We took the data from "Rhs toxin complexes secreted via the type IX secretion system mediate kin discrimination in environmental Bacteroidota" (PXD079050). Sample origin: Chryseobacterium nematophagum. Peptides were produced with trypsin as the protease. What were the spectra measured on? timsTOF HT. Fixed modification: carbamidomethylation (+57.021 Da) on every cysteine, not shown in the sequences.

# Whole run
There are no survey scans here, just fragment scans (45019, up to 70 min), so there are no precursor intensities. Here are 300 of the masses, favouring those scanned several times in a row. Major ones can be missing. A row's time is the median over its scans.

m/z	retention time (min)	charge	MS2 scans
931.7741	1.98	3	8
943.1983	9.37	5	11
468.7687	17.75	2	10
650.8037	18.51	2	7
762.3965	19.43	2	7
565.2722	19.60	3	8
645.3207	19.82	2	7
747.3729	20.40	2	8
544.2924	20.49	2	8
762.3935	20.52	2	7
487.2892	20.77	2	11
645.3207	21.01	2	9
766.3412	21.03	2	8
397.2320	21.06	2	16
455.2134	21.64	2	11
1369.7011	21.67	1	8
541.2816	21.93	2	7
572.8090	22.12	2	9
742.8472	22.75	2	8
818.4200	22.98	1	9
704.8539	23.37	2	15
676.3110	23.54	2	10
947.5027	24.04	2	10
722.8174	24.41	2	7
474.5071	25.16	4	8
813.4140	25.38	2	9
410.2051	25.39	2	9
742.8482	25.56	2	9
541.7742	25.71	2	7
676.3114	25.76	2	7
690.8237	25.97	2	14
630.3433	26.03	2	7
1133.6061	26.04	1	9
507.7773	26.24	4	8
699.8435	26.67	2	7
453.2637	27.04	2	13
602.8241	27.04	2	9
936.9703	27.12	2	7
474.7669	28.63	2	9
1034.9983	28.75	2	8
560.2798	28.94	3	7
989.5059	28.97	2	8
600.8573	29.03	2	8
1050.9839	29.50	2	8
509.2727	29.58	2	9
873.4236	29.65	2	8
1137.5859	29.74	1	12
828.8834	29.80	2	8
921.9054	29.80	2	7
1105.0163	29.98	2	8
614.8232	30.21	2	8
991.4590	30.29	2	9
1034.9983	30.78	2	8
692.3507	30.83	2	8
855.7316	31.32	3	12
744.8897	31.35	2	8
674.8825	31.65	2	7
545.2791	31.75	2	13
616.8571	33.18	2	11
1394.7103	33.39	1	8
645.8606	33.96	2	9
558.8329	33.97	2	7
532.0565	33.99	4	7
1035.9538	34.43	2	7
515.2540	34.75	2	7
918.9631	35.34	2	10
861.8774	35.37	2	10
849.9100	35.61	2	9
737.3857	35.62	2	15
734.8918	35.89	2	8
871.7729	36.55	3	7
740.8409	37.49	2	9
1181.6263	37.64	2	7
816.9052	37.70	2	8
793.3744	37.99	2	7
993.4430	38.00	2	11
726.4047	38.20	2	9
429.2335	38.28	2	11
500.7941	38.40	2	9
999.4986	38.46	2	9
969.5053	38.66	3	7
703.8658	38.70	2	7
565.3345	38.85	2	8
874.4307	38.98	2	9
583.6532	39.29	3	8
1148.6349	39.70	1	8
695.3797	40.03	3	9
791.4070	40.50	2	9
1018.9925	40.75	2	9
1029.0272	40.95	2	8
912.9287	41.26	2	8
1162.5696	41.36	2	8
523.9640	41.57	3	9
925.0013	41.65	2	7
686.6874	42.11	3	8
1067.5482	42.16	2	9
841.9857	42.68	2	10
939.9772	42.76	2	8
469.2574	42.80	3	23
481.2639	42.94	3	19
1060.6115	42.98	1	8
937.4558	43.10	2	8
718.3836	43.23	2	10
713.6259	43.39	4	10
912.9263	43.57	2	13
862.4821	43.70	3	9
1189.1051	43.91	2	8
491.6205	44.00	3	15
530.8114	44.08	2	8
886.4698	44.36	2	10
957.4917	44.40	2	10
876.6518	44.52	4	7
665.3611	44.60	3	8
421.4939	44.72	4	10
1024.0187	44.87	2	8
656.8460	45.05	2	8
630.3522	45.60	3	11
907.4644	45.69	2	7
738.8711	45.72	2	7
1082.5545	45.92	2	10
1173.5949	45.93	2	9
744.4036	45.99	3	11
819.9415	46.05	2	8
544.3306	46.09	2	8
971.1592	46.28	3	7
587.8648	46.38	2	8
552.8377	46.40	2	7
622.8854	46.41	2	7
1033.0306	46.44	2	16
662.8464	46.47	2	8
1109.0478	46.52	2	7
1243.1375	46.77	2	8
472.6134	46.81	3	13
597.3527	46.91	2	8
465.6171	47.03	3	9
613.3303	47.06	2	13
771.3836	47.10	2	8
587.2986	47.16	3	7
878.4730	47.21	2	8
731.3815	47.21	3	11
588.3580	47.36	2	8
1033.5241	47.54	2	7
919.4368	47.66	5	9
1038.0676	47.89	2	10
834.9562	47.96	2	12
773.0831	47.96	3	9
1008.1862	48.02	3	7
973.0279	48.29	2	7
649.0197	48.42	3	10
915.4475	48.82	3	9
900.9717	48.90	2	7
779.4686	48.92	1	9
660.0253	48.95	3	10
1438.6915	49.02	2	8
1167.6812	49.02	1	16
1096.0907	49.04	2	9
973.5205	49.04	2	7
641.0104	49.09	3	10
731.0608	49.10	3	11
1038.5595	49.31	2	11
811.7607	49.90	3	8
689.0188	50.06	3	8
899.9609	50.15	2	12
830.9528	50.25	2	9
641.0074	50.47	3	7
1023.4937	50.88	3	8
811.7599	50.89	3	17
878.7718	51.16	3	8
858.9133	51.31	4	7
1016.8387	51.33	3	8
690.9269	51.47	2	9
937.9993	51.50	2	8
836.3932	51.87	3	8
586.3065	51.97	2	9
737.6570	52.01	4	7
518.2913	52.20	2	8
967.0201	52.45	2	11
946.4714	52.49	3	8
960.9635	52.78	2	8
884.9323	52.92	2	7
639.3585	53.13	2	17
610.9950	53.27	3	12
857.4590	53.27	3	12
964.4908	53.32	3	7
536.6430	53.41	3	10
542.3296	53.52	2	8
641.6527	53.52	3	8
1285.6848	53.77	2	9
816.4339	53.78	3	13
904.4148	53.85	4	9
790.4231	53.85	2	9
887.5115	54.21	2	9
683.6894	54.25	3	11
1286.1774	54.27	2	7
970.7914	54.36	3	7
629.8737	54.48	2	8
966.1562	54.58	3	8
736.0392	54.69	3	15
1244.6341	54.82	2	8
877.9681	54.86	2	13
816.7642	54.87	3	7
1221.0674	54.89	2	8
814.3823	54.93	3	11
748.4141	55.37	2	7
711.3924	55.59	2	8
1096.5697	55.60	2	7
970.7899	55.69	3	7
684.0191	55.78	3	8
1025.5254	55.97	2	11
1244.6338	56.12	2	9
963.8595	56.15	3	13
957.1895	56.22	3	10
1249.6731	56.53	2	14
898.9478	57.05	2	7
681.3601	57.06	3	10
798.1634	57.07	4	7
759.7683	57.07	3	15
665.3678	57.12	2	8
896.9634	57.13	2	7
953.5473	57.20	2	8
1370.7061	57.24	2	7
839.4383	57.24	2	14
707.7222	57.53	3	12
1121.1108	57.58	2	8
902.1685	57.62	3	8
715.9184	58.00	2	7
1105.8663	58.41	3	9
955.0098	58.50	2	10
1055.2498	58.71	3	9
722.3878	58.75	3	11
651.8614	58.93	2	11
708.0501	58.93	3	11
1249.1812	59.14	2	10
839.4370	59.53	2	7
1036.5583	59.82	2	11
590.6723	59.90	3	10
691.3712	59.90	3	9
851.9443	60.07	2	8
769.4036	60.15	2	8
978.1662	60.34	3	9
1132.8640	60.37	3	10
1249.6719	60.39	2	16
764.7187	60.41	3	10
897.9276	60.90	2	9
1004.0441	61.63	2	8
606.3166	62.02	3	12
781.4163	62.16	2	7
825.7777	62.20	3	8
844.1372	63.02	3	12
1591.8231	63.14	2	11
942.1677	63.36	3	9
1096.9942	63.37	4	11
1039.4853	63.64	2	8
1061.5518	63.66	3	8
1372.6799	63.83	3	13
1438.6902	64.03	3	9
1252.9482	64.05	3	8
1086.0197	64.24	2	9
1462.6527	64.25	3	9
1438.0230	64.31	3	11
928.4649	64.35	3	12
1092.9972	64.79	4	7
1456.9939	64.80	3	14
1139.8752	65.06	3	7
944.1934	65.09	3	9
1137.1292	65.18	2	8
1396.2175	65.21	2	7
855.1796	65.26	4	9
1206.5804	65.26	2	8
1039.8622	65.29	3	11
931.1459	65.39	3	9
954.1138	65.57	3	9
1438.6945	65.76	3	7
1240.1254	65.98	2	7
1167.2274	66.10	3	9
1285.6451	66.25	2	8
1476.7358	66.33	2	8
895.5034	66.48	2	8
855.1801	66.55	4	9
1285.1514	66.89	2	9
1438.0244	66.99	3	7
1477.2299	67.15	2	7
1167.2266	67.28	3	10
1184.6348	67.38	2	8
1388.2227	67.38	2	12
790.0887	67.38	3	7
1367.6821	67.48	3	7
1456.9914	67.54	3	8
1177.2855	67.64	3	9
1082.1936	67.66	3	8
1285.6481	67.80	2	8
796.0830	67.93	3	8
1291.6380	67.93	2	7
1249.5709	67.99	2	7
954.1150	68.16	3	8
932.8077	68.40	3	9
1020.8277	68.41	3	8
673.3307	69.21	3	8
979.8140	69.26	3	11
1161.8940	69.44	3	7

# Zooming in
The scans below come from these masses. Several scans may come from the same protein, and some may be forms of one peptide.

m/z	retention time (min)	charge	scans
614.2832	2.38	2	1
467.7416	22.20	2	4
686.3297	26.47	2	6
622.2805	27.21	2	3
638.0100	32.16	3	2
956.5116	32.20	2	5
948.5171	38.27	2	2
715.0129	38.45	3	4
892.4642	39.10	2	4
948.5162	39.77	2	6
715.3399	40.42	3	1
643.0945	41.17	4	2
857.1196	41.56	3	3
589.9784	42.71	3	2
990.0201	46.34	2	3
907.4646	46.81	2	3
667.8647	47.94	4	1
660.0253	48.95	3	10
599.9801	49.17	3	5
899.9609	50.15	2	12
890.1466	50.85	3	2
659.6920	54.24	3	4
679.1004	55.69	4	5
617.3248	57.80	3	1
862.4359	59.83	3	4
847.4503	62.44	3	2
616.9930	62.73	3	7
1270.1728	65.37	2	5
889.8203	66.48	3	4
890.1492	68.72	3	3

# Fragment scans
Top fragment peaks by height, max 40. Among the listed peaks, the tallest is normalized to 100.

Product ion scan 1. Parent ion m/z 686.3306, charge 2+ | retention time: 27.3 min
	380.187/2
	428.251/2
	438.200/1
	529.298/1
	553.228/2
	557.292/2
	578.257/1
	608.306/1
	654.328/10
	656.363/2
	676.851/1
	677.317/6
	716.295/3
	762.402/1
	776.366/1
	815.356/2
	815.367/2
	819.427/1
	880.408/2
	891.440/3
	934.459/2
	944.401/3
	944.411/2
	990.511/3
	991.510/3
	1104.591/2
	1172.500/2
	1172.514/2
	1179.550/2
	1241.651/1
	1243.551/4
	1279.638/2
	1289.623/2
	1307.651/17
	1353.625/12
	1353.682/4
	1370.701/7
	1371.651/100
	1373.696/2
Possible peptides:
  KADIEVYDM[+15.9949]SGK [confident]
From: T9SS C-terminal target domain-containing protein (D1632_04700, A0A3M7LCL1)
Fragment matches: 1371.65 is parent, 654.33 is parent-CH4SO++, 677.32 is parent-H2O++, 1243.55 is y11, 716.30 is y6, 944.40 is y8, 656.36 is b6, 428.25 is b4, 1179.55 is y11-CH4SO, 880.41 is y8-CH4SO, 815.36 is y7, 557.29 is b5, 1172.51 is y10, 934.46 is b8, 553.23 is y5, 819.43 is b7, 438.20 is y4, 529.30 is a5
Likely co-fragmented peptide: EHLVEATNTEVK, 2+, precursor 685.35. Ions: 608.31 is b5, 762.40 is y7, 891.44 is y8, 990.51 is y9

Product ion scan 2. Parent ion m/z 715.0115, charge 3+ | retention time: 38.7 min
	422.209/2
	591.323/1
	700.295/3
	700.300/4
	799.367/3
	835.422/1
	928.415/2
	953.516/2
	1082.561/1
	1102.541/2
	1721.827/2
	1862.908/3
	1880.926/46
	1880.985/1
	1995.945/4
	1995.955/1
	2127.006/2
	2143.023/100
Possible peptides:
  FDPNWKKADIEVYDMSGK [probable]
From: T9SS C-terminal target domain-containing protein (D1632_04700, A0A3M7LCL1)
Fragment matches: 2143.02 is parent, 1880.93 is y16, 1995.95 is y17, 799.37 is y7, 1862.91 is y16-H2O, 700.30 is y6, 422.21 is y4, 1721.83 is b14, 928.42 is y8, 1102.54 is b9, 835.42 is y14++

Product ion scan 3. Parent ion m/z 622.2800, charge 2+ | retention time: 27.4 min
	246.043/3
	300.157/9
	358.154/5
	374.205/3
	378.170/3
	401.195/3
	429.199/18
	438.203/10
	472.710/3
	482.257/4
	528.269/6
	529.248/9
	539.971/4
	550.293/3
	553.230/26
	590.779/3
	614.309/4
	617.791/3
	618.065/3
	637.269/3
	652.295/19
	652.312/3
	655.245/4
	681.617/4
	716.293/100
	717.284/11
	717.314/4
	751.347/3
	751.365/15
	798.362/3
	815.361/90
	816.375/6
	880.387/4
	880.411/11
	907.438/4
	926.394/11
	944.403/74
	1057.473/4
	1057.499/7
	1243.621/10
Compared with scan 1, the neutral mass is about 128.10 Da lighter. Shared peaks include scan 1's y4, y5, y6, y7 and y8. Shifted by that mass: that scan's b4 to 300.16 (b3 here), b5 to 429.20 (b4 here), b6 to 528.27 (b5 here).
Possible peptides:
  ADIEVYDM[+15.9949]SGK [confident]
From: T9SS C-terminal target domain-containing protein (D1632_04700, A0A3M7LCL1)
Fragment matches: 716.29 is y6, 815.36 is y7, 944.40 is y8, 553.23 is y5, 652.30 is y6-CH4SO, 429.20 is b4, 751.37 is y7-CH4SO, 926.39 is y8-H2O, 880.41 is y8-CH4SO, 438.20 is y4, 300.16 is b3, 529.25 is y9++, 1057.50 is y9, 528.27 is b5, 472.71 is y8++, 378.17 is internal VYD, 374.21 is y4-CH4SO

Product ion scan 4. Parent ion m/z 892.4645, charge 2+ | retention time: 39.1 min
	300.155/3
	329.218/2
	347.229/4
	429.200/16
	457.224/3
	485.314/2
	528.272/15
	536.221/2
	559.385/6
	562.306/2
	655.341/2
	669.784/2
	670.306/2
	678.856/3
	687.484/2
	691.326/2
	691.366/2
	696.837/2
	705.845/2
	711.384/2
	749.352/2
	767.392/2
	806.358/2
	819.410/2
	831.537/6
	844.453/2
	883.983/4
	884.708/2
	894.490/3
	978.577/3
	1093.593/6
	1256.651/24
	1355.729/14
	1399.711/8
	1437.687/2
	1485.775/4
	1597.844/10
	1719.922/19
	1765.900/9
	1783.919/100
Relative to scan 3, the neutral mass is about 540.37 Da heavier. Recurring here: scan 3's b3, b4 and b5. Shifted by that mass: that scan's y4 to 978.58 (y9 here), y5 to 1093.59 (y10 here), y6 to 1256.65 (y11 here), y7 to 1355.73 (y12 here), y9 to 1597.84 (y14 here).
Possible peptides:
  ADIEVYDM[+15.9949]SGKLVISK [confident]
From: T9SS C-terminal target domain-containing protein (D1632_04700, A0A3M7LCL1)
Fragment matches: 1783.92 is parent, 1256.65 is y11, 429.20 is b4, 528.27 is b5, 1355.73 is y12, 1597.84 is y14, 559.39 is y5, 1093.59 is y10, 831.54 is y8, 347.23 is y3, 978.58 is y9, 300.16 is b3, 819.41 is b15++, 767.39 is b14-NH3++, 806.36 is b7, 329.22 is y3-H2O, 1437.69 is b13, 691.33 is b6, 687.48 is y6

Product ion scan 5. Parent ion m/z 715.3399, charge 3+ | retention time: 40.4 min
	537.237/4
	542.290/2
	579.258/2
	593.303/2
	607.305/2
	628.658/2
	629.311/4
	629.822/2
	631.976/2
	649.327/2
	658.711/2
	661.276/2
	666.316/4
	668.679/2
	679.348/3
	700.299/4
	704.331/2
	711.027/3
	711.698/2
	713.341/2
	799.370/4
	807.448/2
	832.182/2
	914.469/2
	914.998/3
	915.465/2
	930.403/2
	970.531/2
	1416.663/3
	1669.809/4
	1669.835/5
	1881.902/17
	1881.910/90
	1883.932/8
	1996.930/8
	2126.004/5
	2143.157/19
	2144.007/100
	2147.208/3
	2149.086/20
Against scan 2, this peptide measures about 0.99 Da heavier. Recurring here: that scan's y6 and y7. Shifted by that mass: that scan's y16 to 1881.90, y17 to 1996.93.
Possible peptides:
  FDPN[+0.9840]WKKADIEVYDMSGK [likely]
From: T9SS C-terminal target domain-containing protein (D1632_04700, A0A3M7LCL1), if the peptide is right
Fragment matches: 2144.01 is parent, 1881.90 is y16, 1996.93 is y17, 1669.84 is y14, 537.24 is y5, 700.30 is y6, 799.37 is y7, 666.32 is y17+++

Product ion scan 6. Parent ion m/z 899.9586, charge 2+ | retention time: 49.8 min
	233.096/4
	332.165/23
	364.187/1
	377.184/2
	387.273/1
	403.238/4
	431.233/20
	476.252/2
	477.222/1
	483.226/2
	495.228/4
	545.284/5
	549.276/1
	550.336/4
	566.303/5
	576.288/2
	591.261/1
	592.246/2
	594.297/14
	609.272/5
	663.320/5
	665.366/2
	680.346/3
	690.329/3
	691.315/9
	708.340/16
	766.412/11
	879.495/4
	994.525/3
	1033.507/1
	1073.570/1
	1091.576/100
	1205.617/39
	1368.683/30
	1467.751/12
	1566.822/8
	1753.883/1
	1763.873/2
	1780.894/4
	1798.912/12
Possible peptides:
  TMVVYNPDITN[+0.9840]YIVR [confident]
From: T9SS C-terminal target domain-containing protein (D1632_04700, A0A3M7LCL1)
Fragment matches: 1091.58 is y9, 1205.62 is y10, 1368.68 is y11, 332.17 is b3, 431.23 is b4, 708.34 is b6, 594.30 is b5, 1467.75 is y12, 1798.91 is parent, 766.41 is y6, 691.32 is b6-NH3, 1566.82 is y13, 566.30 is a5, 879.50 is y7, 233.10 is b2, 550.34 is y4, 403.24 is a4, 690.33 is b6-H2O, 994.53 is y8, 680.35 is a6, 576.29 is b5-H2O, 377.18 is internal VYN, 665.37 is y5, 476.25 is internal VVYN, 1033.51 is b9, 387.27 is y3, 1073.57 is y9-H2O

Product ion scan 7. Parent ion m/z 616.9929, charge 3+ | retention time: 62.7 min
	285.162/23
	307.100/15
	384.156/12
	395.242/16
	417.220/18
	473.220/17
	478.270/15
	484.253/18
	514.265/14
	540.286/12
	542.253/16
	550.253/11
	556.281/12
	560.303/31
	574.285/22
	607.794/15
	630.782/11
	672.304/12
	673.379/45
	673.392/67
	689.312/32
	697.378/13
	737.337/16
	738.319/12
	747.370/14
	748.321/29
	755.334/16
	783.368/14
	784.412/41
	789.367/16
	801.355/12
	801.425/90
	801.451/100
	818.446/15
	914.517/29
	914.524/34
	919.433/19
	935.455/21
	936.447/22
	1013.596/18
Possible peptides:
  AVNTSTDFVIQLDNAIK [probable]
From: T9SS C-terminal target domain-containing protein (D1632_04700, A0A3M7LCL1)
Fragment matches: 801.45 is y7, 673.39 is y6, 784.41 is y7-NH3, 914.52 is y8, 689.31 is b7, 560.30 is y5, 574.29 is b6, 935.46 is b9, 1013.60 is y9, 556.28 is b6-H2O

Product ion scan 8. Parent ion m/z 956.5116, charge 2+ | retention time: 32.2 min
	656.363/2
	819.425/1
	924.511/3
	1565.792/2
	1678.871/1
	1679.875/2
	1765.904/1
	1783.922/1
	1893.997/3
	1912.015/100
Relative to scan 4, the neutral mass is about 128.09 Da heavier. Moved by the same mass: scan 4's b5 to 656.36 (b6 here), b6 to 819.43 (b7 here), b13 to 1565.79 (b14 here).
Possible peptides:
  KADIEVYDM[+15.9949]SGKLVISK [probable]
From: T9SS C-terminal target domain-containing protein (D1632_04700, A0A3M7LCL1)
Fragment matches: 1912.02 is parent, 924.51 is parent-CH4SO++, 656.36 is b6, 1679.88 is b15 isotope, 1565.79 is b14, 1783.92 is y16, 1678.87 is b15, 819.43 is b7, 1765.90 is b16

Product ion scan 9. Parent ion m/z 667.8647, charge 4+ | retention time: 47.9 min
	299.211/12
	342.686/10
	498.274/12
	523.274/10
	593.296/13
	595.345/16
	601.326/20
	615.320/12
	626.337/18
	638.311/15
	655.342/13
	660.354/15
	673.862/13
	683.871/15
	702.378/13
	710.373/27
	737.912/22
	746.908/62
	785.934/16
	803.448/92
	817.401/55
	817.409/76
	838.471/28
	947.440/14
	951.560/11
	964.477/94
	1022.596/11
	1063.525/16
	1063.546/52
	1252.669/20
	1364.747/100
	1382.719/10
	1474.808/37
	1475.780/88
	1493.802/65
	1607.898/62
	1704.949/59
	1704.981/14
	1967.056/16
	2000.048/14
Possible peptides:
  KAVNTSTDFVIQLDNAIKN[+0.9840]SYVVK [confident]
From: T9SS C-terminal target domain-containing protein (D1632_04700, A0A3M7LCL1)
Fragment matches: 1364.75 is y12, 964.48 is b9, 803.45 is y14++, 1475.78 is y13-NH3, 746.91 is y13++, 1704.95 is y15, 817.40 is b8, 1063.55 is b10, 1474.81 is y13-H2O, 838.47 is y7, 710.37 is y6, 737.91 is y13-H2O++, 1252.67 is b23-H2O++, 601.33 is b6, 626.34 is y11++, 1967.06 is y17, 595.35 is y5, 947.44 is b9-NH3, 702.38 is b7, 673.86 is y12-H2O++, 299.21 is b3, 498.27 is y13+++, 1022.60 is y9, 951.56 is y8, 342.69 is b7-H2O++, 523.27 is b10-H2O++

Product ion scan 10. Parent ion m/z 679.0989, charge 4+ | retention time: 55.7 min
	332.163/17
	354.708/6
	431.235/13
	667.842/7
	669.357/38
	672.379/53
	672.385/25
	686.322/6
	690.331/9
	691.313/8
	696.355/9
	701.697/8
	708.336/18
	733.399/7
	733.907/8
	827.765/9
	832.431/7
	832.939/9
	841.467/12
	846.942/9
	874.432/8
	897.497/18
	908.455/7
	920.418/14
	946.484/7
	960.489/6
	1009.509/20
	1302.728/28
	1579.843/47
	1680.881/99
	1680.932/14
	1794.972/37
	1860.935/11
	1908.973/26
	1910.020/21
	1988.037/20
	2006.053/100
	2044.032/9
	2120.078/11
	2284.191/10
Relative to scan 6, the neutral mass is about 914.46 Da heavier. The peaks in common include that scan's b3, b4 and b6. Moved by the same mass: scan 6's y5 to 1579.84 (y12 here), y6 to 1680.88 (y13 here), y8 to 1908.97 (y15 here), y9 to 2006.05 (y16 here), y10 to 2120.08 (y17 here).
Possible peptides:
  TMVVYNPDITNYIVRFDPNWKK [confident]
From: T9SS C-terminal target domain-containing protein (D1632_04700, A0A3M7LCL1)
Fragment matches: 2006.05 is y16, 1680.88 is y13, 1579.84 is y12, 669.36 is y16+++, 1302.73 is y10, 1908.97 is y15, 672.39 is y5, 1988.04 is y16-H2O, 708.34 is b6, 897.50 is y14++, 332.16 is b3, 920.42 is b8, 431.24 is b4, 2120.08 is y17, 832.94 is y13-NH3++ isotope, 690.33 is b6-H2O, 827.77 is y20+++, 733.91 is y11++ isotope, 691.31 is b6-NH3, 733.40 is y11++, 946.48 is y15-NH3++, 832.43 is y13-NH3++

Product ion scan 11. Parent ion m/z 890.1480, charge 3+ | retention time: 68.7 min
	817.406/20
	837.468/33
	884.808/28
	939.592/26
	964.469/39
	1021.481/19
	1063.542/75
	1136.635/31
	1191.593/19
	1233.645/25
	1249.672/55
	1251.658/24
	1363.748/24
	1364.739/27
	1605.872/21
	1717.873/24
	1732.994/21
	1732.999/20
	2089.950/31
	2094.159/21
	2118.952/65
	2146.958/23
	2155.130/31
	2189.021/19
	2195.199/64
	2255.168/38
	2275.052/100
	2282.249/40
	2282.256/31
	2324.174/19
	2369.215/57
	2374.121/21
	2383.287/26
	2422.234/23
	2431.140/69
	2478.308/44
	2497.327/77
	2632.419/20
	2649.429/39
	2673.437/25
Same neutral mass as scan 9, in a different charge state, but 21 min later. A modification may sit on another residue here, which would move the fragments between the two sites. Recurring here: that scan's b8, b9, b10 and y12.
Possible peptides:
  KAVNTSTDFVIQLDN[+0.9840]AIKNSYVVK [possible]
  KAVNTSTDFVIQLDNAIKN[+0.9840]SYVVK [unlikely]
From: T9SS C-terminal target domain-containing protein (D1632_04700, A0A3M7LCL1), if the peptide is right
Fragment matches under the best match: 1063.54 is b10, 964.47 is b9, 1136.64 is y10, 2155.13 is y19, 1364.74 is y12, 1233.65 is y11-H2O, 1251.66 is y11, 1605.87 is y14, 817.41 is b8, 2324.17 is b21

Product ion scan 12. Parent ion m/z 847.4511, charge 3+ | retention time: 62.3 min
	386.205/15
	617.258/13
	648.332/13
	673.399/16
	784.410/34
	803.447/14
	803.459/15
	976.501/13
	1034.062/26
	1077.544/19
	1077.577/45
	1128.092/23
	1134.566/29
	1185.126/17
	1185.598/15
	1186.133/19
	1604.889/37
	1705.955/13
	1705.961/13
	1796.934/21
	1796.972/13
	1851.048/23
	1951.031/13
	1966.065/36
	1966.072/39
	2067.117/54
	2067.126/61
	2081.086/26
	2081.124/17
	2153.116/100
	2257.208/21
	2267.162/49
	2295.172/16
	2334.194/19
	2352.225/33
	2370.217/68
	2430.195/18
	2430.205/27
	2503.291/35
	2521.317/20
Possible peptides:
  AVNTSTDFVIQLDNAIKNSYVVK with an M+1 precursor [probable]
From: T9SS C-terminal target domain-containing protein (D1632_04700, A0A3M7LCL1)
Fragment matches: 2067.12 is y18, 1077.58 is y19++, 1604.89 is y14, 1966.07 is y17, 2352.23 is y21-NH3, 1034.06 is y18++, 1851.05 is y16, 1128.09 is y20++, 1185.13 is y21++, 386.21 is b4

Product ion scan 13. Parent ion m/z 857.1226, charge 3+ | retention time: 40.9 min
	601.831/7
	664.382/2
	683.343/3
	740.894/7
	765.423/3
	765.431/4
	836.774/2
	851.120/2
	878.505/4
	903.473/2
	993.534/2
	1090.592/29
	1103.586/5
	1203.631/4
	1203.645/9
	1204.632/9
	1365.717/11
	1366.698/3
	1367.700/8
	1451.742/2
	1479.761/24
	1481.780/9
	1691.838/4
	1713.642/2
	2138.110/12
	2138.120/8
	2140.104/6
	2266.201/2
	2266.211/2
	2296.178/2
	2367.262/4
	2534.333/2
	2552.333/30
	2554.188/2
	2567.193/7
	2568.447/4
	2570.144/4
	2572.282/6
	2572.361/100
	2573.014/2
Possible peptides:
  TTTKPSRTMVVYNPDITNYIVR [confident]
From: T9SS C-terminal target domain-containing protein (D1632_04700, A0A3M7LCL1)
Fragment matches: 1090.59 is y9, 1479.76 is b13, 2138.11 is y18, 1365.72 is b12, 1204.63 is y10, 1367.70 is y11, 601.83 is b11++, 1103.59 is b10, 2367.26 is y20, 878.51 is y7, 1691.84 is b15, 765.42 is y6, 993.53 is y8, 664.38 is y5, 2266.20 is y19, 2296.18 is b20, 851.12 is parent-H2O+++

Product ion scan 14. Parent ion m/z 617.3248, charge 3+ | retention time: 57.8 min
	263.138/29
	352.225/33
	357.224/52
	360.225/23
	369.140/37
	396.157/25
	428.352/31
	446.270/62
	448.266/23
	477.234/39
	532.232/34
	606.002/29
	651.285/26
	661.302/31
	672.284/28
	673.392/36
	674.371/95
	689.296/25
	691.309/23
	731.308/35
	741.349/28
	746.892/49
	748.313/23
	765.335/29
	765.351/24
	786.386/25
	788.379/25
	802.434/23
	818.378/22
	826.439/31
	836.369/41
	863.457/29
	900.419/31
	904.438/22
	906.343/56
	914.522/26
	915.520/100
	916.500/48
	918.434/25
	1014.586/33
Compared with scan 7, the neutral mass is about 1.00 Da heavier. Moved by the same mass: scan 7's y7 to 802.43, y8 to 915.52, y9 to 1014.59.
Possible peptides:
  AVNTSTDFVIQLDN[+0.9840]AIK [likely]
  AVNTSTDFVIQ[+0.9840]LDNAIK [unlikely]
From: T9SS C-terminal target domain-containing protein (D1632_04700, A0A3M7LCL1)
Fragment matches under the best match: 915.52 is y8, 674.37 is y6, 446.27 is y4, 836.37 is b8, 1014.59 is y9, 672.28 is b7-NH3, 918.43 is b9-NH3, 802.43 is y7, 818.38 is b8-H2O

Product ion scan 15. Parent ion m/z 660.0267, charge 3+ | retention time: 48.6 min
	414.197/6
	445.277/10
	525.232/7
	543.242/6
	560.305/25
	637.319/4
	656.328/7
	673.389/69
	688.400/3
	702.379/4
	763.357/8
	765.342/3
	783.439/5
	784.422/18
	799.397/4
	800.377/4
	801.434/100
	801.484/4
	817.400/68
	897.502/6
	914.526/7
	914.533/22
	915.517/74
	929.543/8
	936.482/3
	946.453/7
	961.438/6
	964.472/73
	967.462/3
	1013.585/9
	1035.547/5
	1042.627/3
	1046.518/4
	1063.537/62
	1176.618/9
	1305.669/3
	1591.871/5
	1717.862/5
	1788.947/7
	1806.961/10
Possible peptides:
  KAVNTSTDFVIQLDNAIK with an M+1 precursor [probable]
From: T9SS C-terminal target domain-containing protein (D1632_04700, A0A3M7LCL1)
Fragment matches: 801.43 is y7, 964.47 is b9, 673.39 is y6, 817.40 is b8, 1063.54 is b10, 560.31 is y5, 914.53 is y8, 784.42 is y7-NH3, 445.28 is y4, 1013.59 is y9, 1176.62 is b11, 946.45 is b9-H2O, 414.20 is internal LDNA, 897.50 is y8-NH3, 1717.86 is b16, 1035.55 is a10, 783.44 is y7-H2O, 1046.52 is b10-NH3, 799.40 is b8-H2O, 702.38 is b7, 800.38 is b8-NH3, 936.48 is a9

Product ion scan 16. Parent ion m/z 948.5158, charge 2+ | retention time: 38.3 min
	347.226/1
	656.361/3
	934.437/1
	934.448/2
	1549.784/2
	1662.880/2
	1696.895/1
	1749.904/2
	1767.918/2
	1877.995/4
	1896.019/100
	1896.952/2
Against scan 8, this peptide measures about 15.99 Da lighter. Shared peaks include scan 8's b6. Shifted by that mass: scan 8's b14 to 1549.78, b15 to 1662.88, b16 to 1749.90, y16 to 1767.92.
Possible peptides:
  KADIEVYDMSGKLVISK [probable]
From: T9SS C-terminal target domain-containing protein (D1632_04700, A0A3M7LCL1)
Fragment matches: 1896.02 is parent, 656.36 is b6, 1549.78 is b14, 1749.90 is b16, 934.45 is b8, 1662.88 is b15, 1767.92 is y16, 1696.90 is y15, 347.23 is y3

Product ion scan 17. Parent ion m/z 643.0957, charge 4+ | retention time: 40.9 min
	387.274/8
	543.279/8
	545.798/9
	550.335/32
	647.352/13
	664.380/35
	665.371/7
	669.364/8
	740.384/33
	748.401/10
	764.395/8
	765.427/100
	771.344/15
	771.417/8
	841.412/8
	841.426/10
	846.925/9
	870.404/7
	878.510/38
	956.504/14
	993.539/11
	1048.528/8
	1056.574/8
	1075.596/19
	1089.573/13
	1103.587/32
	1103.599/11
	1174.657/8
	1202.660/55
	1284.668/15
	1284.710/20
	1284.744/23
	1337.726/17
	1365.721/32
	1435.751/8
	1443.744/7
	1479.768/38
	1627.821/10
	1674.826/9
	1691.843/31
Same neutral mass as scan 13, in a different charge state and at about the same time. Shared peaks include that scan's b10, b12, b13, b15, y5, y6, y7 and y8.
Possible peptides:
  TTTKPSRTMVVYNPDITNYIVR [probable]
From: T9SS C-terminal target domain-containing protein (D1632_04700, A0A3M7LCL1)
Fragment matches: 765.43 is y6, 1202.66 is b11, 1479.77 is b13, 878.51 is y7, 664.38 is y5, 740.38 is b13++, 550.34 is y4, 1103.59 is b10, 1365.72 is b12, 1691.84 is b15, 1075.60 is a10, 1337.73 is a12, 647.35 is y5-NH3, 993.54 is y8, 748.40 is y6-NH3, 1674.83 is b15-NH3, 545.80 is y9++, 387.27 is y3, 1174.66 is a11

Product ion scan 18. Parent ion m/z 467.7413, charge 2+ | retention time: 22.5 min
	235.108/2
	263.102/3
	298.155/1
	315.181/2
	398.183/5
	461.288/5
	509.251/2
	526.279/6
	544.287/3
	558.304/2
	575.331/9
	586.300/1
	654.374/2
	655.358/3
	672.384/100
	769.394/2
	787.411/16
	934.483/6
Possible peptides:
  FDPNWKK [confident]
From: T9SS C-terminal target domain-containing protein (D1632_04700, A0A3M7LCL1)
Fragment matches: 672.38 is y5, 787.41 is y6, 575.33 is y4, 934.48 is parent, 526.28 is internal PNWK, 398.18 is internal PNW, 461.29 is y3, 655.36 is y5-NH3, 263.10 is b2, 315.18 is internal WK, 235.11 is a2, 558.30 is y4-NH3, 769.39 is y6-H2O

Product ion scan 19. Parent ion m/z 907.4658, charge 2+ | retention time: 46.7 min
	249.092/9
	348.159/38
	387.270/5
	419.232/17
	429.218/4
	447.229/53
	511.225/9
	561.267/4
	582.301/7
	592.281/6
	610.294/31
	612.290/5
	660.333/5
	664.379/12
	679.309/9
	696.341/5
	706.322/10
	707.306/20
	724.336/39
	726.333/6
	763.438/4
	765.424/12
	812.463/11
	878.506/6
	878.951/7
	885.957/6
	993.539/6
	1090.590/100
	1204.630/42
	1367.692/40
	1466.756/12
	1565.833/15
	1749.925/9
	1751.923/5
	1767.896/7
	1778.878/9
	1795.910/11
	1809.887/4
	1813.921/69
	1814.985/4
Compared with scan 13, the neutral mass is about 755.43 Da lighter. The peaks in common include scan 13's y5, y6, y7, y8, y9, y10 and y11. Shifted by that mass: that scan's b10 to 348.16 (b3 here), b12 to 610.29 (b5 here), b13 to 724.34 (b6 here).
Possible peptides:
  TM[+15.9949]VVYNPDITNYIVR [confident]
From: T9SS C-terminal target domain-containing protein (D1632_04700, A0A3M7LCL1)
Fragment matches: 1090.59 is y9, 1813.92 is parent, 447.23 is b4, 1204.63 is y10, 1367.69 is y11, 724.34 is b6, 348.16 is b3, 610.29 is b5, 707.31 is b6-NH3, 419.23 is a4, 1565.83 is y13, 1466.76 is y12, 664.38 is y5, 765.42 is y6, 706.32 is b6-H2O, 249.09 is b2, 878.51 is y7, 592.28 is b5-H2O, 993.54 is y8, 696.34 is a6, 660.33 is b6-CH4SO, 387.27 is y3, 429.22 is b4-H2O

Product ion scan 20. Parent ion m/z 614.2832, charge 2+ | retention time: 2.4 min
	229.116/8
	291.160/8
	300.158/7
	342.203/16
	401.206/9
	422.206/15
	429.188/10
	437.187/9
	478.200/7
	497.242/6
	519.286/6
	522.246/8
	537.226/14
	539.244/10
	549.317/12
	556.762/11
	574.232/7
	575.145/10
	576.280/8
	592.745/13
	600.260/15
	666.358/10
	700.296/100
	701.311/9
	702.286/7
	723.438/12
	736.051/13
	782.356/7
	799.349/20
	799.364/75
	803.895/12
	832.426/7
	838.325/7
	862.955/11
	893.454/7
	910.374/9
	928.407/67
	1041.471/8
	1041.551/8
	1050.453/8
Relative to scan 3, this peptide measures about 15.99 Da lighter. Shared peaks include that scan's b3. Shifted by that mass: that scan's y4 to 422.21, y6 to 700.30, y7 to 799.36, y8 to 928.41.
Possible peptides:
  ADIEVYDMSGK [confident]
From: T9SS C-terminal target domain-containing protein (D1632_04700, A0A3M7LCL1)
Fragment matches: 700.30 is y6, 799.36 is y7, 928.41 is y8, 342.20 is internal IEV, 422.21 is y4, 229.12 is internal DI, 300.16 is b3

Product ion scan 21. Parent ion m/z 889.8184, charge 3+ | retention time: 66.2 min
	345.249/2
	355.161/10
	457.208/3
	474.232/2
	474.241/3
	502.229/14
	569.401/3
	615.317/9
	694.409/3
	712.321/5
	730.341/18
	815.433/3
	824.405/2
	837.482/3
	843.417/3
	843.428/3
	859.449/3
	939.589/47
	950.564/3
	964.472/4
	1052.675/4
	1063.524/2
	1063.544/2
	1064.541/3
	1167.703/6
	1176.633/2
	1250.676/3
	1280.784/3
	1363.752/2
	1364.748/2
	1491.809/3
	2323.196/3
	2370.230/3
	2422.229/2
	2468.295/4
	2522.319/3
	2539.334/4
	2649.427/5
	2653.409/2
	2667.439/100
Compared with scan 9, the neutral mass is about 1.00 Da lighter. Shared peaks include that scan's b9 and b10. Moved by the same mass: that scan's y7 to 837.48, y8 to 950.56, y12 to 1363.75.
Possible peptides:
  KAVNTSTDFVIQLDNAIKNSYVVK [probable]
From: T9SS C-terminal target domain-containing protein (D1632_04700, A0A3M7LCL1)
Fragment matches: 2667.44 is parent, 964.47 is b9, 2539.33 is y23, 2468.30 is y22, 837.48 is y7, 1491.81 is y13, 2323.20 is b21, 1250.68 is y11, 2522.32 is y23-NH3, 859.45 is b16++, 1064.54 is b10 isotope, 950.56 is y8, 2422.23 is b22, 1364.75 is y12 isotope, 474.23 is b9-NH3++, 1063.54 is b10, 1176.63 is b11, 345.25 is y3, 1363.75 is y12

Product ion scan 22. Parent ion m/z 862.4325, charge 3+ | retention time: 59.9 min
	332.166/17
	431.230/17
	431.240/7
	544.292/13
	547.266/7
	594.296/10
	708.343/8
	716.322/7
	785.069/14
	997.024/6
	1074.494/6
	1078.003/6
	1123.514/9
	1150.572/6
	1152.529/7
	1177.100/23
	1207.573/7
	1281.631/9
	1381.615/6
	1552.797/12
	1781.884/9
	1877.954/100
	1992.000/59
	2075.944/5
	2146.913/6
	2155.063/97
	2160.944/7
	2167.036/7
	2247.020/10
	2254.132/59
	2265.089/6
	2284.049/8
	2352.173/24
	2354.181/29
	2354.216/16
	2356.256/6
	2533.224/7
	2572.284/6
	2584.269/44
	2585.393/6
Compared with scan 10, this peptide measures about 128.09 Da lighter. Shared peaks include scan 10's b3, b4 and b6. Moved by the same mass, divided by the ion's charge: scan 10's y5 to 544.29 (y4 here), y13 to 1552.80 (y12 here), y16 to 1877.95 (y15 here), y17 to 1992.00 (y16 here), y20+++ to 785.07 (y19+++ here).
Possible peptides:
  TMVVYNPDITNYIVRFDPNWK [probable]
From: T9SS C-terminal target domain-containing protein (D1632_04700, A0A3M7LCL1)
Fragment matches: 1877.95 is y15, 2155.06 is y17, 1992.00 is y16, 2254.13 is y18, 1177.10 is y19++, 332.17 is b3, 431.23 is b4, 785.07 is y19+++, 544.29 is y4, 1552.80 is y12, 594.30 is b5, 708.34 is b6

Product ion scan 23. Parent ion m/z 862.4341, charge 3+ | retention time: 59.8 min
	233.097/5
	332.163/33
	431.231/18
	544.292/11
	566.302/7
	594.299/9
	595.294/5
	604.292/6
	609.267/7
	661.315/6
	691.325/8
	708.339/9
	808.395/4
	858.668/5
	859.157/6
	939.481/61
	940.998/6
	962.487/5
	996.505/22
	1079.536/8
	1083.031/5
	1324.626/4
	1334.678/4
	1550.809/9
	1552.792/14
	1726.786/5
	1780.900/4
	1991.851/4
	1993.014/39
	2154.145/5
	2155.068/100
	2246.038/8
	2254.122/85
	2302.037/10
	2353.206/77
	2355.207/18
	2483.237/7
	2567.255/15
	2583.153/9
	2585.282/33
Same precursor as scan 22 and at about the same time. Shared peaks include scan 22's b3, b4, b5, b6, y4, y12, y17 and y18.
Possible peptides:
  TMVVYNPDITNYIVRFDPNWK [probable]
From: T9SS C-terminal target domain-containing protein (D1632_04700, A0A3M7LCL1)
Fragment matches: 2155.07 is y17, 2254.12 is y18, 2353.21 is y19, 939.48 is y15++, 332.16 is b3, 2585.28 is parent, 996.51 is y16++, 431.23 is b4, 1552.79 is y12, 544.29 is y4, 594.30 is b5, 708.34 is b6, 566.30 is a5, 233.10 is b2, 962.49 is y7, 1780.90 is y14

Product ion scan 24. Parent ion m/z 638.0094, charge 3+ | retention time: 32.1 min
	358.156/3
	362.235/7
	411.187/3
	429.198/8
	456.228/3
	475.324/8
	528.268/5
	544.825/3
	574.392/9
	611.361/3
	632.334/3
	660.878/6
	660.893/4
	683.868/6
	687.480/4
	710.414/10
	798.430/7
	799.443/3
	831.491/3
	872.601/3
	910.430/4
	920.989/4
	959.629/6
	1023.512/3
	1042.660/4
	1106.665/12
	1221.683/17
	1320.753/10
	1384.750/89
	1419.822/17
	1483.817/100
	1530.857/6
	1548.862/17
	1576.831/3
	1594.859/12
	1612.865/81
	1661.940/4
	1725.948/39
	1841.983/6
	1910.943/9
Compared with scan 4, this peptide measures about 128.09 Da heavier. The peaks in common include scan 4's b4 and b5. Moved by the same mass: that scan's y3 to 475.32 (y4 here), y5 to 687.48 (y6 here), y8 to 959.63 (y9 here), y9 to 1106.67 (y10 here), y10 to 1221.68 (y11 here).
Possible peptides:
  ADIEVYDM[+15.9949]SGKLVISKK [confident]
From: T9SS C-terminal target domain-containing protein (D1632_04700, A0A3M7LCL1)
Fragment matches: 1483.82 is y13, 1384.75 is y12, 1612.87 is y14, 1725.95 is y15, 1221.68 is y11, 1419.82 is y13-CH4SO, 1548.86 is y14-CH4SO, 1106.67 is y10, 1594.86 is y14-H2O, 1320.75 is y12-CH4SO, 574.39 is y5, 429.20 is b4, 475.32 is y4, 362.24 is y3, 798.43 is y14-NH3++, 959.63 is y9, 683.87 is y12-H2O++, 528.27 is b5, 1661.94 is y15-CH4SO, 687.48 is y6, 1042.66 is y10-CH4SO, 920.99 is y16++, 544.83 is y10-H2O++, 411.19 is b4-H2O, 872.60 is y8, 632.33 is parent-NH3+++

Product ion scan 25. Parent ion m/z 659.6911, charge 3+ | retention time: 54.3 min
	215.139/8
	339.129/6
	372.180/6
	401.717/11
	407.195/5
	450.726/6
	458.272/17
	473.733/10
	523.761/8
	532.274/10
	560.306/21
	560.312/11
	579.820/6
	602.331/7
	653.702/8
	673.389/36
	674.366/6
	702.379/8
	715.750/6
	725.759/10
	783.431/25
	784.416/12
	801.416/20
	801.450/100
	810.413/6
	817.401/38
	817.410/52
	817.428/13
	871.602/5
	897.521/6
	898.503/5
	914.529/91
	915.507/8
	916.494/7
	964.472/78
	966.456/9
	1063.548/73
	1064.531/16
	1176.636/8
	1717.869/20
Against scan 7, the neutral mass is about 128.09 Da heavier. Recurring here: scan 7's y5, y6, y7 and y8. Moved by the same mass: that scan's b6 to 702.38 (b7 here), b7 to 817.40 (b8 here), b9 to 1063.55 (b10 here).
Possible peptides:
  KAVNTSTDFVIQLDNAIK [probable]
From: T9SS C-terminal target domain-containing protein (D1632_04700, A0A3M7LCL1)
Fragment matches: 801.45 is y7, 914.53 is y8, 964.47 is b9, 1063.55 is b10, 817.40 is b8, 673.39 is y6, 783.43 is y7-H2O, 560.31 is y5, 1717.87 is b16, 784.42 is y7-NH3, 473.73 is b9-H2O++, 532.27 is b10++, 523.76 is b10-NH3++, 1176.64 is b11, 702.38 is b7, 653.70 is parent-H2O+++, 579.82 is b11-H2O++, 897.52 is y8-NH3

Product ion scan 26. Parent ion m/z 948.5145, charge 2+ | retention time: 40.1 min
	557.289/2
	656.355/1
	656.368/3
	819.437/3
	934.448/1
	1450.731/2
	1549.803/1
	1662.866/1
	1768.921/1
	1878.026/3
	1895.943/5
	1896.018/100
The same precursor as scan 16, but 2 min later. Shared peaks include scan 16's b6, b8, b14 and b15.
Possible peptides:
  KADIEVYDMSGKLVISK [probable]
From: T9SS C-terminal target domain-containing protein (D1632_04700, A0A3M7LCL1)
Fragment matches: 1896.02 is parent, 656.37 is b6, 819.44 is b7, 557.29 is b5, 1450.73 is b13, 1662.87 is b15, 1549.80 is b14, 934.45 is b8

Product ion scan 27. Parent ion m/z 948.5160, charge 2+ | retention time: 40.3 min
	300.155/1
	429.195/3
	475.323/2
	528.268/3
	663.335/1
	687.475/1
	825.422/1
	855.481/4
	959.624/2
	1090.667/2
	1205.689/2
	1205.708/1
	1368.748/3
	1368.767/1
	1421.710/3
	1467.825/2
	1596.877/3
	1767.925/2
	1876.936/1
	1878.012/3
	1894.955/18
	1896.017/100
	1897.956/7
Compared with scan 24, the neutral mass is about 15.99 Da lighter. Recurring here: scan 24's b4, b5, y4, y6 and y9. Moved by the same mass: scan 24's y10 to 1090.67, y11 to 1205.69, y12 to 1368.75, y13 to 1467.83, y14 to 1596.88.
Possible peptides:
  ADIEVYDMSGKLVISKK [confident]
From: T9SS C-terminal target domain-containing protein (D1632_04700, A0A3M7LCL1)
Fragment matches: 1896.02 is parent, 855.48 is y15++, 1421.71 is b13, 1368.75 is y12, 528.27 is b5, 1596.88 is y14, 429.20 is b4, 1205.69 is y11, 959.62 is y9, 1467.83 is y13, 1090.67 is y10, 475.32 is y4, 687.48 is y6, 300.16 is b3

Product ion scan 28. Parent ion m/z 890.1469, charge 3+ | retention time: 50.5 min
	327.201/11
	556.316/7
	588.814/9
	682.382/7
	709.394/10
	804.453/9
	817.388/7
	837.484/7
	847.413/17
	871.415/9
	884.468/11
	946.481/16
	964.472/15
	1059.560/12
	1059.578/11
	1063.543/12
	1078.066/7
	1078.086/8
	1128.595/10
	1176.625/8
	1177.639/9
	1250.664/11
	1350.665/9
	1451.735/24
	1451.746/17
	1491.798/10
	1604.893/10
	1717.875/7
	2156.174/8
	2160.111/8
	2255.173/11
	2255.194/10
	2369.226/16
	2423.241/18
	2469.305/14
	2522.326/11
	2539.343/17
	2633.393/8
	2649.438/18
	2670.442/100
Possible peptides:
  KAVNTSTDFVIQLDNAIKNSYVVK with an M+1 precursor [likely]
  KAVNTSTDFVIQ[+0.9840]LDNAIKNSYVVK [unlikely]
From: T9SS C-terminal target domain-containing protein (D1632_04700, A0A3M7LCL1)
Fragment matches under the best match: 2539.34 is y23, 2369.23 is y21, 964.47 is b9, 1063.54 is b10, 2522.33 is y23-NH3, 1250.66 is y11, 709.39 is y6, 1604.89 is y14, 1491.80 is y13, 2255.19 is y20, 588.81 is b11++, 1176.63 is b11, 2160.11 is b20, 1717.88 is b16, 837.48 is y7, 682.38 is y12++

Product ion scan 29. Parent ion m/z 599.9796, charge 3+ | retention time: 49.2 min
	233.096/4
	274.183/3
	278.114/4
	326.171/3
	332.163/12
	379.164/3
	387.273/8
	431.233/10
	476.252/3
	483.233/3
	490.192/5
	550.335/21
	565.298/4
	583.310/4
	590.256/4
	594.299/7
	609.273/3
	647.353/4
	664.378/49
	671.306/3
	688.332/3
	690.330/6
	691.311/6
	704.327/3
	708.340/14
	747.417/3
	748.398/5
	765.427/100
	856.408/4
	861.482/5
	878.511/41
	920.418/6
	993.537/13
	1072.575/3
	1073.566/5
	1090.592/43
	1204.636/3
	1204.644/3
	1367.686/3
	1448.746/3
Compared with scan 6, the neutral mass is about 0.99 Da lighter. Recurring here: scan 6's b2, b3, b4, b5, b6, y3 and y4. Shifted by that mass: scan 6's y5 to 664.38, y6 to 765.43, y7 to 878.51, y8 to 993.54, y9 to 1090.59.
Possible peptides:
  TMVVYNPDITNYIVR [confident]
From: T9SS C-terminal target domain-containing protein (D1632_04700, A0A3M7LCL1)
Fragment matches: 765.43 is y6, 664.38 is y5, 1090.59 is y9, 878.51 is y7, 550.34 is y4, 708.34 is b6, 993.54 is y8, 332.16 is b3, 431.23 is b4, 387.27 is y3, 594.30 is b5, 690.33 is b6-H2O, 920.42 is b8, 691.31 is b6-NH3, 748.40 is y6-NH3, 490.19 is internal YNPD, 1073.57 is y9-NH3, 861.48 is y7-NH3, 278.11 is internal YN, 233.10 is b2, 647.35 is y5-NH3, 476.25 is internal VVYN, 1204.64 is y10, 747.42 is y6-H2O, 1448.75 is y12-H2O, 326.17 is internal PDI, 704.33 is internal PDITNY, 1367.69 is y11, 379.16 is internal TNY, 1072.58 is y9-H2O

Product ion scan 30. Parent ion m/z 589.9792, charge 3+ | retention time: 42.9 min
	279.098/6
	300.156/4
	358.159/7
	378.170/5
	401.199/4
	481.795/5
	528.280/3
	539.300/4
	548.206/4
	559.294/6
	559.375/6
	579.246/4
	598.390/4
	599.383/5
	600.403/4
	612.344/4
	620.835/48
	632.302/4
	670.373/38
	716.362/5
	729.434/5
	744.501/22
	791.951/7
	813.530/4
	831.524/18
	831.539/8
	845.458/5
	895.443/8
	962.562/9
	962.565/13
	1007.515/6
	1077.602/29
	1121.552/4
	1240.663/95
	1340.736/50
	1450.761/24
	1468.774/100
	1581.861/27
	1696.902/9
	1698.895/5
Against scan 4, the neutral mass is about 16.00 Da lighter. The peaks in common include scan 4's b3, y5 and y8. Shifted by that mass: scan 4's y9 to 962.57, y10 to 1077.60, y11 to 1240.66, y14 to 1581.86.
Possible peptides:
  ADIEVYDMSGKLVISK [confident]
From: T9SS C-terminal target domain-containing protein (D1632_04700, A0A3M7LCL1)
Fragment matches: 1468.77 is y13, 1240.66 is y11, 620.84 is y11++, 670.37 is y12++, 1077.60 is y10, 1581.86 is y14, 1450.76 is y13-H2O, 744.50 is y7, 831.52 is y8, 962.57 is y9, 1696.90 is y15, 358.16 is internal DIE, 279.10 is internal YD, 559.38 is y5, 481.80 is y9++, 813.53 is y8-H2O, 300.16 is b3, 539.30 is y10++

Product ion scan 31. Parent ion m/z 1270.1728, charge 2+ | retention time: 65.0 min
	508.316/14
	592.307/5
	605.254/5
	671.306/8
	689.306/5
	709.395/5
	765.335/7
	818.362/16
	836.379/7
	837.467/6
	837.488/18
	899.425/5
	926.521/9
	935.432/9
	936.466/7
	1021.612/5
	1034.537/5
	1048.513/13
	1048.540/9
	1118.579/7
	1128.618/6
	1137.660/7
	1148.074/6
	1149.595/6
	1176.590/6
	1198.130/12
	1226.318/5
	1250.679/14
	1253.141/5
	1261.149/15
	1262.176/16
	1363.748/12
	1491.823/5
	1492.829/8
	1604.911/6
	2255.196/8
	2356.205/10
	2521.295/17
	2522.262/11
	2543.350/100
Against scan 21, this peptide measures about 128.10 Da lighter. The peaks in common include scan 21's y7, y11, y12 and y13. Shifted by that mass: scan 21's b9 to 836.38 (b8 here), b10 to 935.43 (b9 here), b11 to 1048.54 (b10 here).
Possible peptides:
  AVNTSTDFVIQLDNAIKNSYVVK [confident]
From: T9SS C-terminal target domain-containing protein (D1632_04700, A0A3M7LCL1)
Fragment matches: 837.49 is y7, 818.36 is b8-H2O, 1261.15 is parent-H2O++, 508.32 is y4, 1250.68 is y11, 1363.75 is y12, 935.43 is b9, 1048.54 is b10, 671.31 is b7-H2O, 2255.20 is y20, 1492.83 is y13 isotope, 836.38 is b8, 1604.91 is y14, 1176.59 is b11, 1021.61 is y9, 709.40 is y6, 1491.82 is y13, 689.31 is b7

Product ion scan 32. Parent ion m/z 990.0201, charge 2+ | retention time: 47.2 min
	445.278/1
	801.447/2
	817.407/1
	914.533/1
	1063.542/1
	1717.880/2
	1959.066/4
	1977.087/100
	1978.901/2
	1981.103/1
Possible peptides:
  KAVNTSTDFVIQ[+0.9840]LDNAIK with an M+1 precursor [unlikely]
  KAVNTSTDFVIQ[+0.9840]LDN[+0.9840]AIK [unlikely]
  KAVNTSTDFVIQLDN[+0.9840]AIK with an M+1 precursor [unlikely]
From: T9SS C-terminal target domain-containing protein (D1632_04700, A0A3M7LCL1), if the peptide is right
Fragment matches under the best match: 445.28 is y4, 817.41 is b8, 1063.54 is b10

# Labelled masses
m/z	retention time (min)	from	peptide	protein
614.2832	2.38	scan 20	ADIEVYDMSGK	T9SS C-terminal target domain-containing protein (A0A3M7LCL1)
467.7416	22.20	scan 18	FDPNWKK	T9SS C-terminal target domain-containing protein (A0A3M7LCL1)
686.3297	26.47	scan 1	KADIEVYDM[+15.9949]SGK	T9SS C-terminal target domain-containing protein (A0A3M7LCL1)
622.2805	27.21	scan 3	ADIEVYDM[+15.9949]SGK	T9SS C-terminal target domain-containing protein (A0A3M7LCL1)
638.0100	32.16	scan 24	ADIEVYDM[+15.9949]SGKLVISKK	T9SS C-terminal target domain-containing protein (A0A3M7LCL1)
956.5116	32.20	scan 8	KADIEVYDM[+15.9949]SGKLVISK	T9SS C-terminal target domain-containing protein (A0A3M7LCL1)
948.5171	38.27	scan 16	KADIEVYDMSGKLVISK	T9SS C-terminal target domain-containing protein (A0A3M7LCL1)
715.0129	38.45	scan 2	FDPNWKKADIEVYDMSGK	T9SS C-terminal target domain-containing protein (A0A3M7LCL1)
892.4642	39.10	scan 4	ADIEVYDM[+15.9949]SGKLVISK	T9SS C-terminal target domain-containing protein (A0A3M7LCL1)
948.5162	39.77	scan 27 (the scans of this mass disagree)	ADIEVYDMSGKLVISKK	T9SS C-terminal target domain-containing protein (A0A3M7LCL1)
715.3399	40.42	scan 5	FDPN[+0.9840]WKKADIEVYDMSGK (uncertain)	T9SS C-terminal target domain-containing protein (A0A3M7LCL1), if the peptide is right
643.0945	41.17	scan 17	TTTKPSRTMVVYNPDITNYIVR	T9SS C-terminal target domain-containing protein (A0A3M7LCL1)
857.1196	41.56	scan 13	TTTKPSRTMVVYNPDITNYIVR	T9SS C-terminal target domain-containing protein (A0A3M7LCL1)
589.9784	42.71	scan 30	ADIEVYDMSGKLVISK	T9SS C-terminal target domain-containing protein (A0A3M7LCL1)
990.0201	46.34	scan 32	KAVNTSTDFVIQ[+0.9840]LDNAIK with an M+1 precursor (only a guess)	T9SS C-terminal target domain-containing protein (A0A3M7LCL1), if the peptide is right
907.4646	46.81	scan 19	TM[+15.9949]VVYNPDITNYIVR	T9SS C-terminal target domain-containing protein (A0A3M7LCL1)
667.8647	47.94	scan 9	KAVNTSTDFVIQLDNAIKN[+0.9840]SYVVK	T9SS C-terminal target domain-containing protein (A0A3M7LCL1)
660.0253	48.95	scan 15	KAVNTSTDFVIQLDNAIK with an M+1 precursor	T9SS C-terminal target domain-containing protein (A0A3M7LCL1)
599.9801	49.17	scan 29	TMVVYNPDITNYIVR	T9SS C-terminal target domain-containing protein (A0A3M7LCL1)
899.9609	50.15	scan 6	TMVVYNPDITN[+0.9840]YIVR	T9SS C-terminal target domain-containing protein (A0A3M7LCL1)
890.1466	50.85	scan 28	KAVNTSTDFVIQLDNAIKNSYVVK with an M+1 precursor (uncertain)	T9SS C-terminal target domain-containing protein (A0A3M7LCL1)
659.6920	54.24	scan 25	KAVNTSTDFVIQLDNAIK	T9SS C-terminal target domain-containing protein (A0A3M7LCL1)
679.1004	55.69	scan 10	TMVVYNPDITNYIVRFDPNWKK	T9SS C-terminal target domain-containing protein (A0A3M7LCL1)
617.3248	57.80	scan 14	AVNTSTDFVIQLDN[+0.9840]AIK (site uncertain)	T9SS C-terminal target domain-containing protein (A0A3M7LCL1)
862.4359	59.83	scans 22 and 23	TMVVYNPDITNYIVRFDPNWK	T9SS C-terminal target domain-containing protein (A0A3M7LCL1)
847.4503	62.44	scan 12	AVNTSTDFVIQLDNAIKNSYVVK with an M+1 precursor	T9SS C-terminal target domain-containing protein (A0A3M7LCL1)
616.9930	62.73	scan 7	AVNTSTDFVIQLDNAIK	T9SS C-terminal target domain-containing protein (A0A3M7LCL1)
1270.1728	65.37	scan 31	AVNTSTDFVIQLDNAIKNSYVVK	T9SS C-terminal target domain-containing protein (A0A3M7LCL1)
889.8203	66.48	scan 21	KAVNTSTDFVIQLDNAIKNSYVVK	T9SS C-terminal target domain-containing protein (A0A3M7LCL1)
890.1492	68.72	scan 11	KAVNTSTDFVIQLDN[+0.9840]AIKNSYVVK (uncertain)	T9SS C-terminal target domain-containing protein (A0A3M7LCL1), if the peptide is right

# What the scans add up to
- Scans 1, 2, 3, 4, 6, 7, 8, 9, 10, 12, 13, 14, 15, 16, 17, 18, 19, 20, 21, 22, 23, 24, 25, 26, 27, 28, 29, 30 and 31: 15 peptides of T9SS C-terminal target domain-containing protein (D1632_04700, A0A3M7LCL1). These scans cover residues 570-638 of its 653 residues. Scans 5, 11 and 32 may belong here too.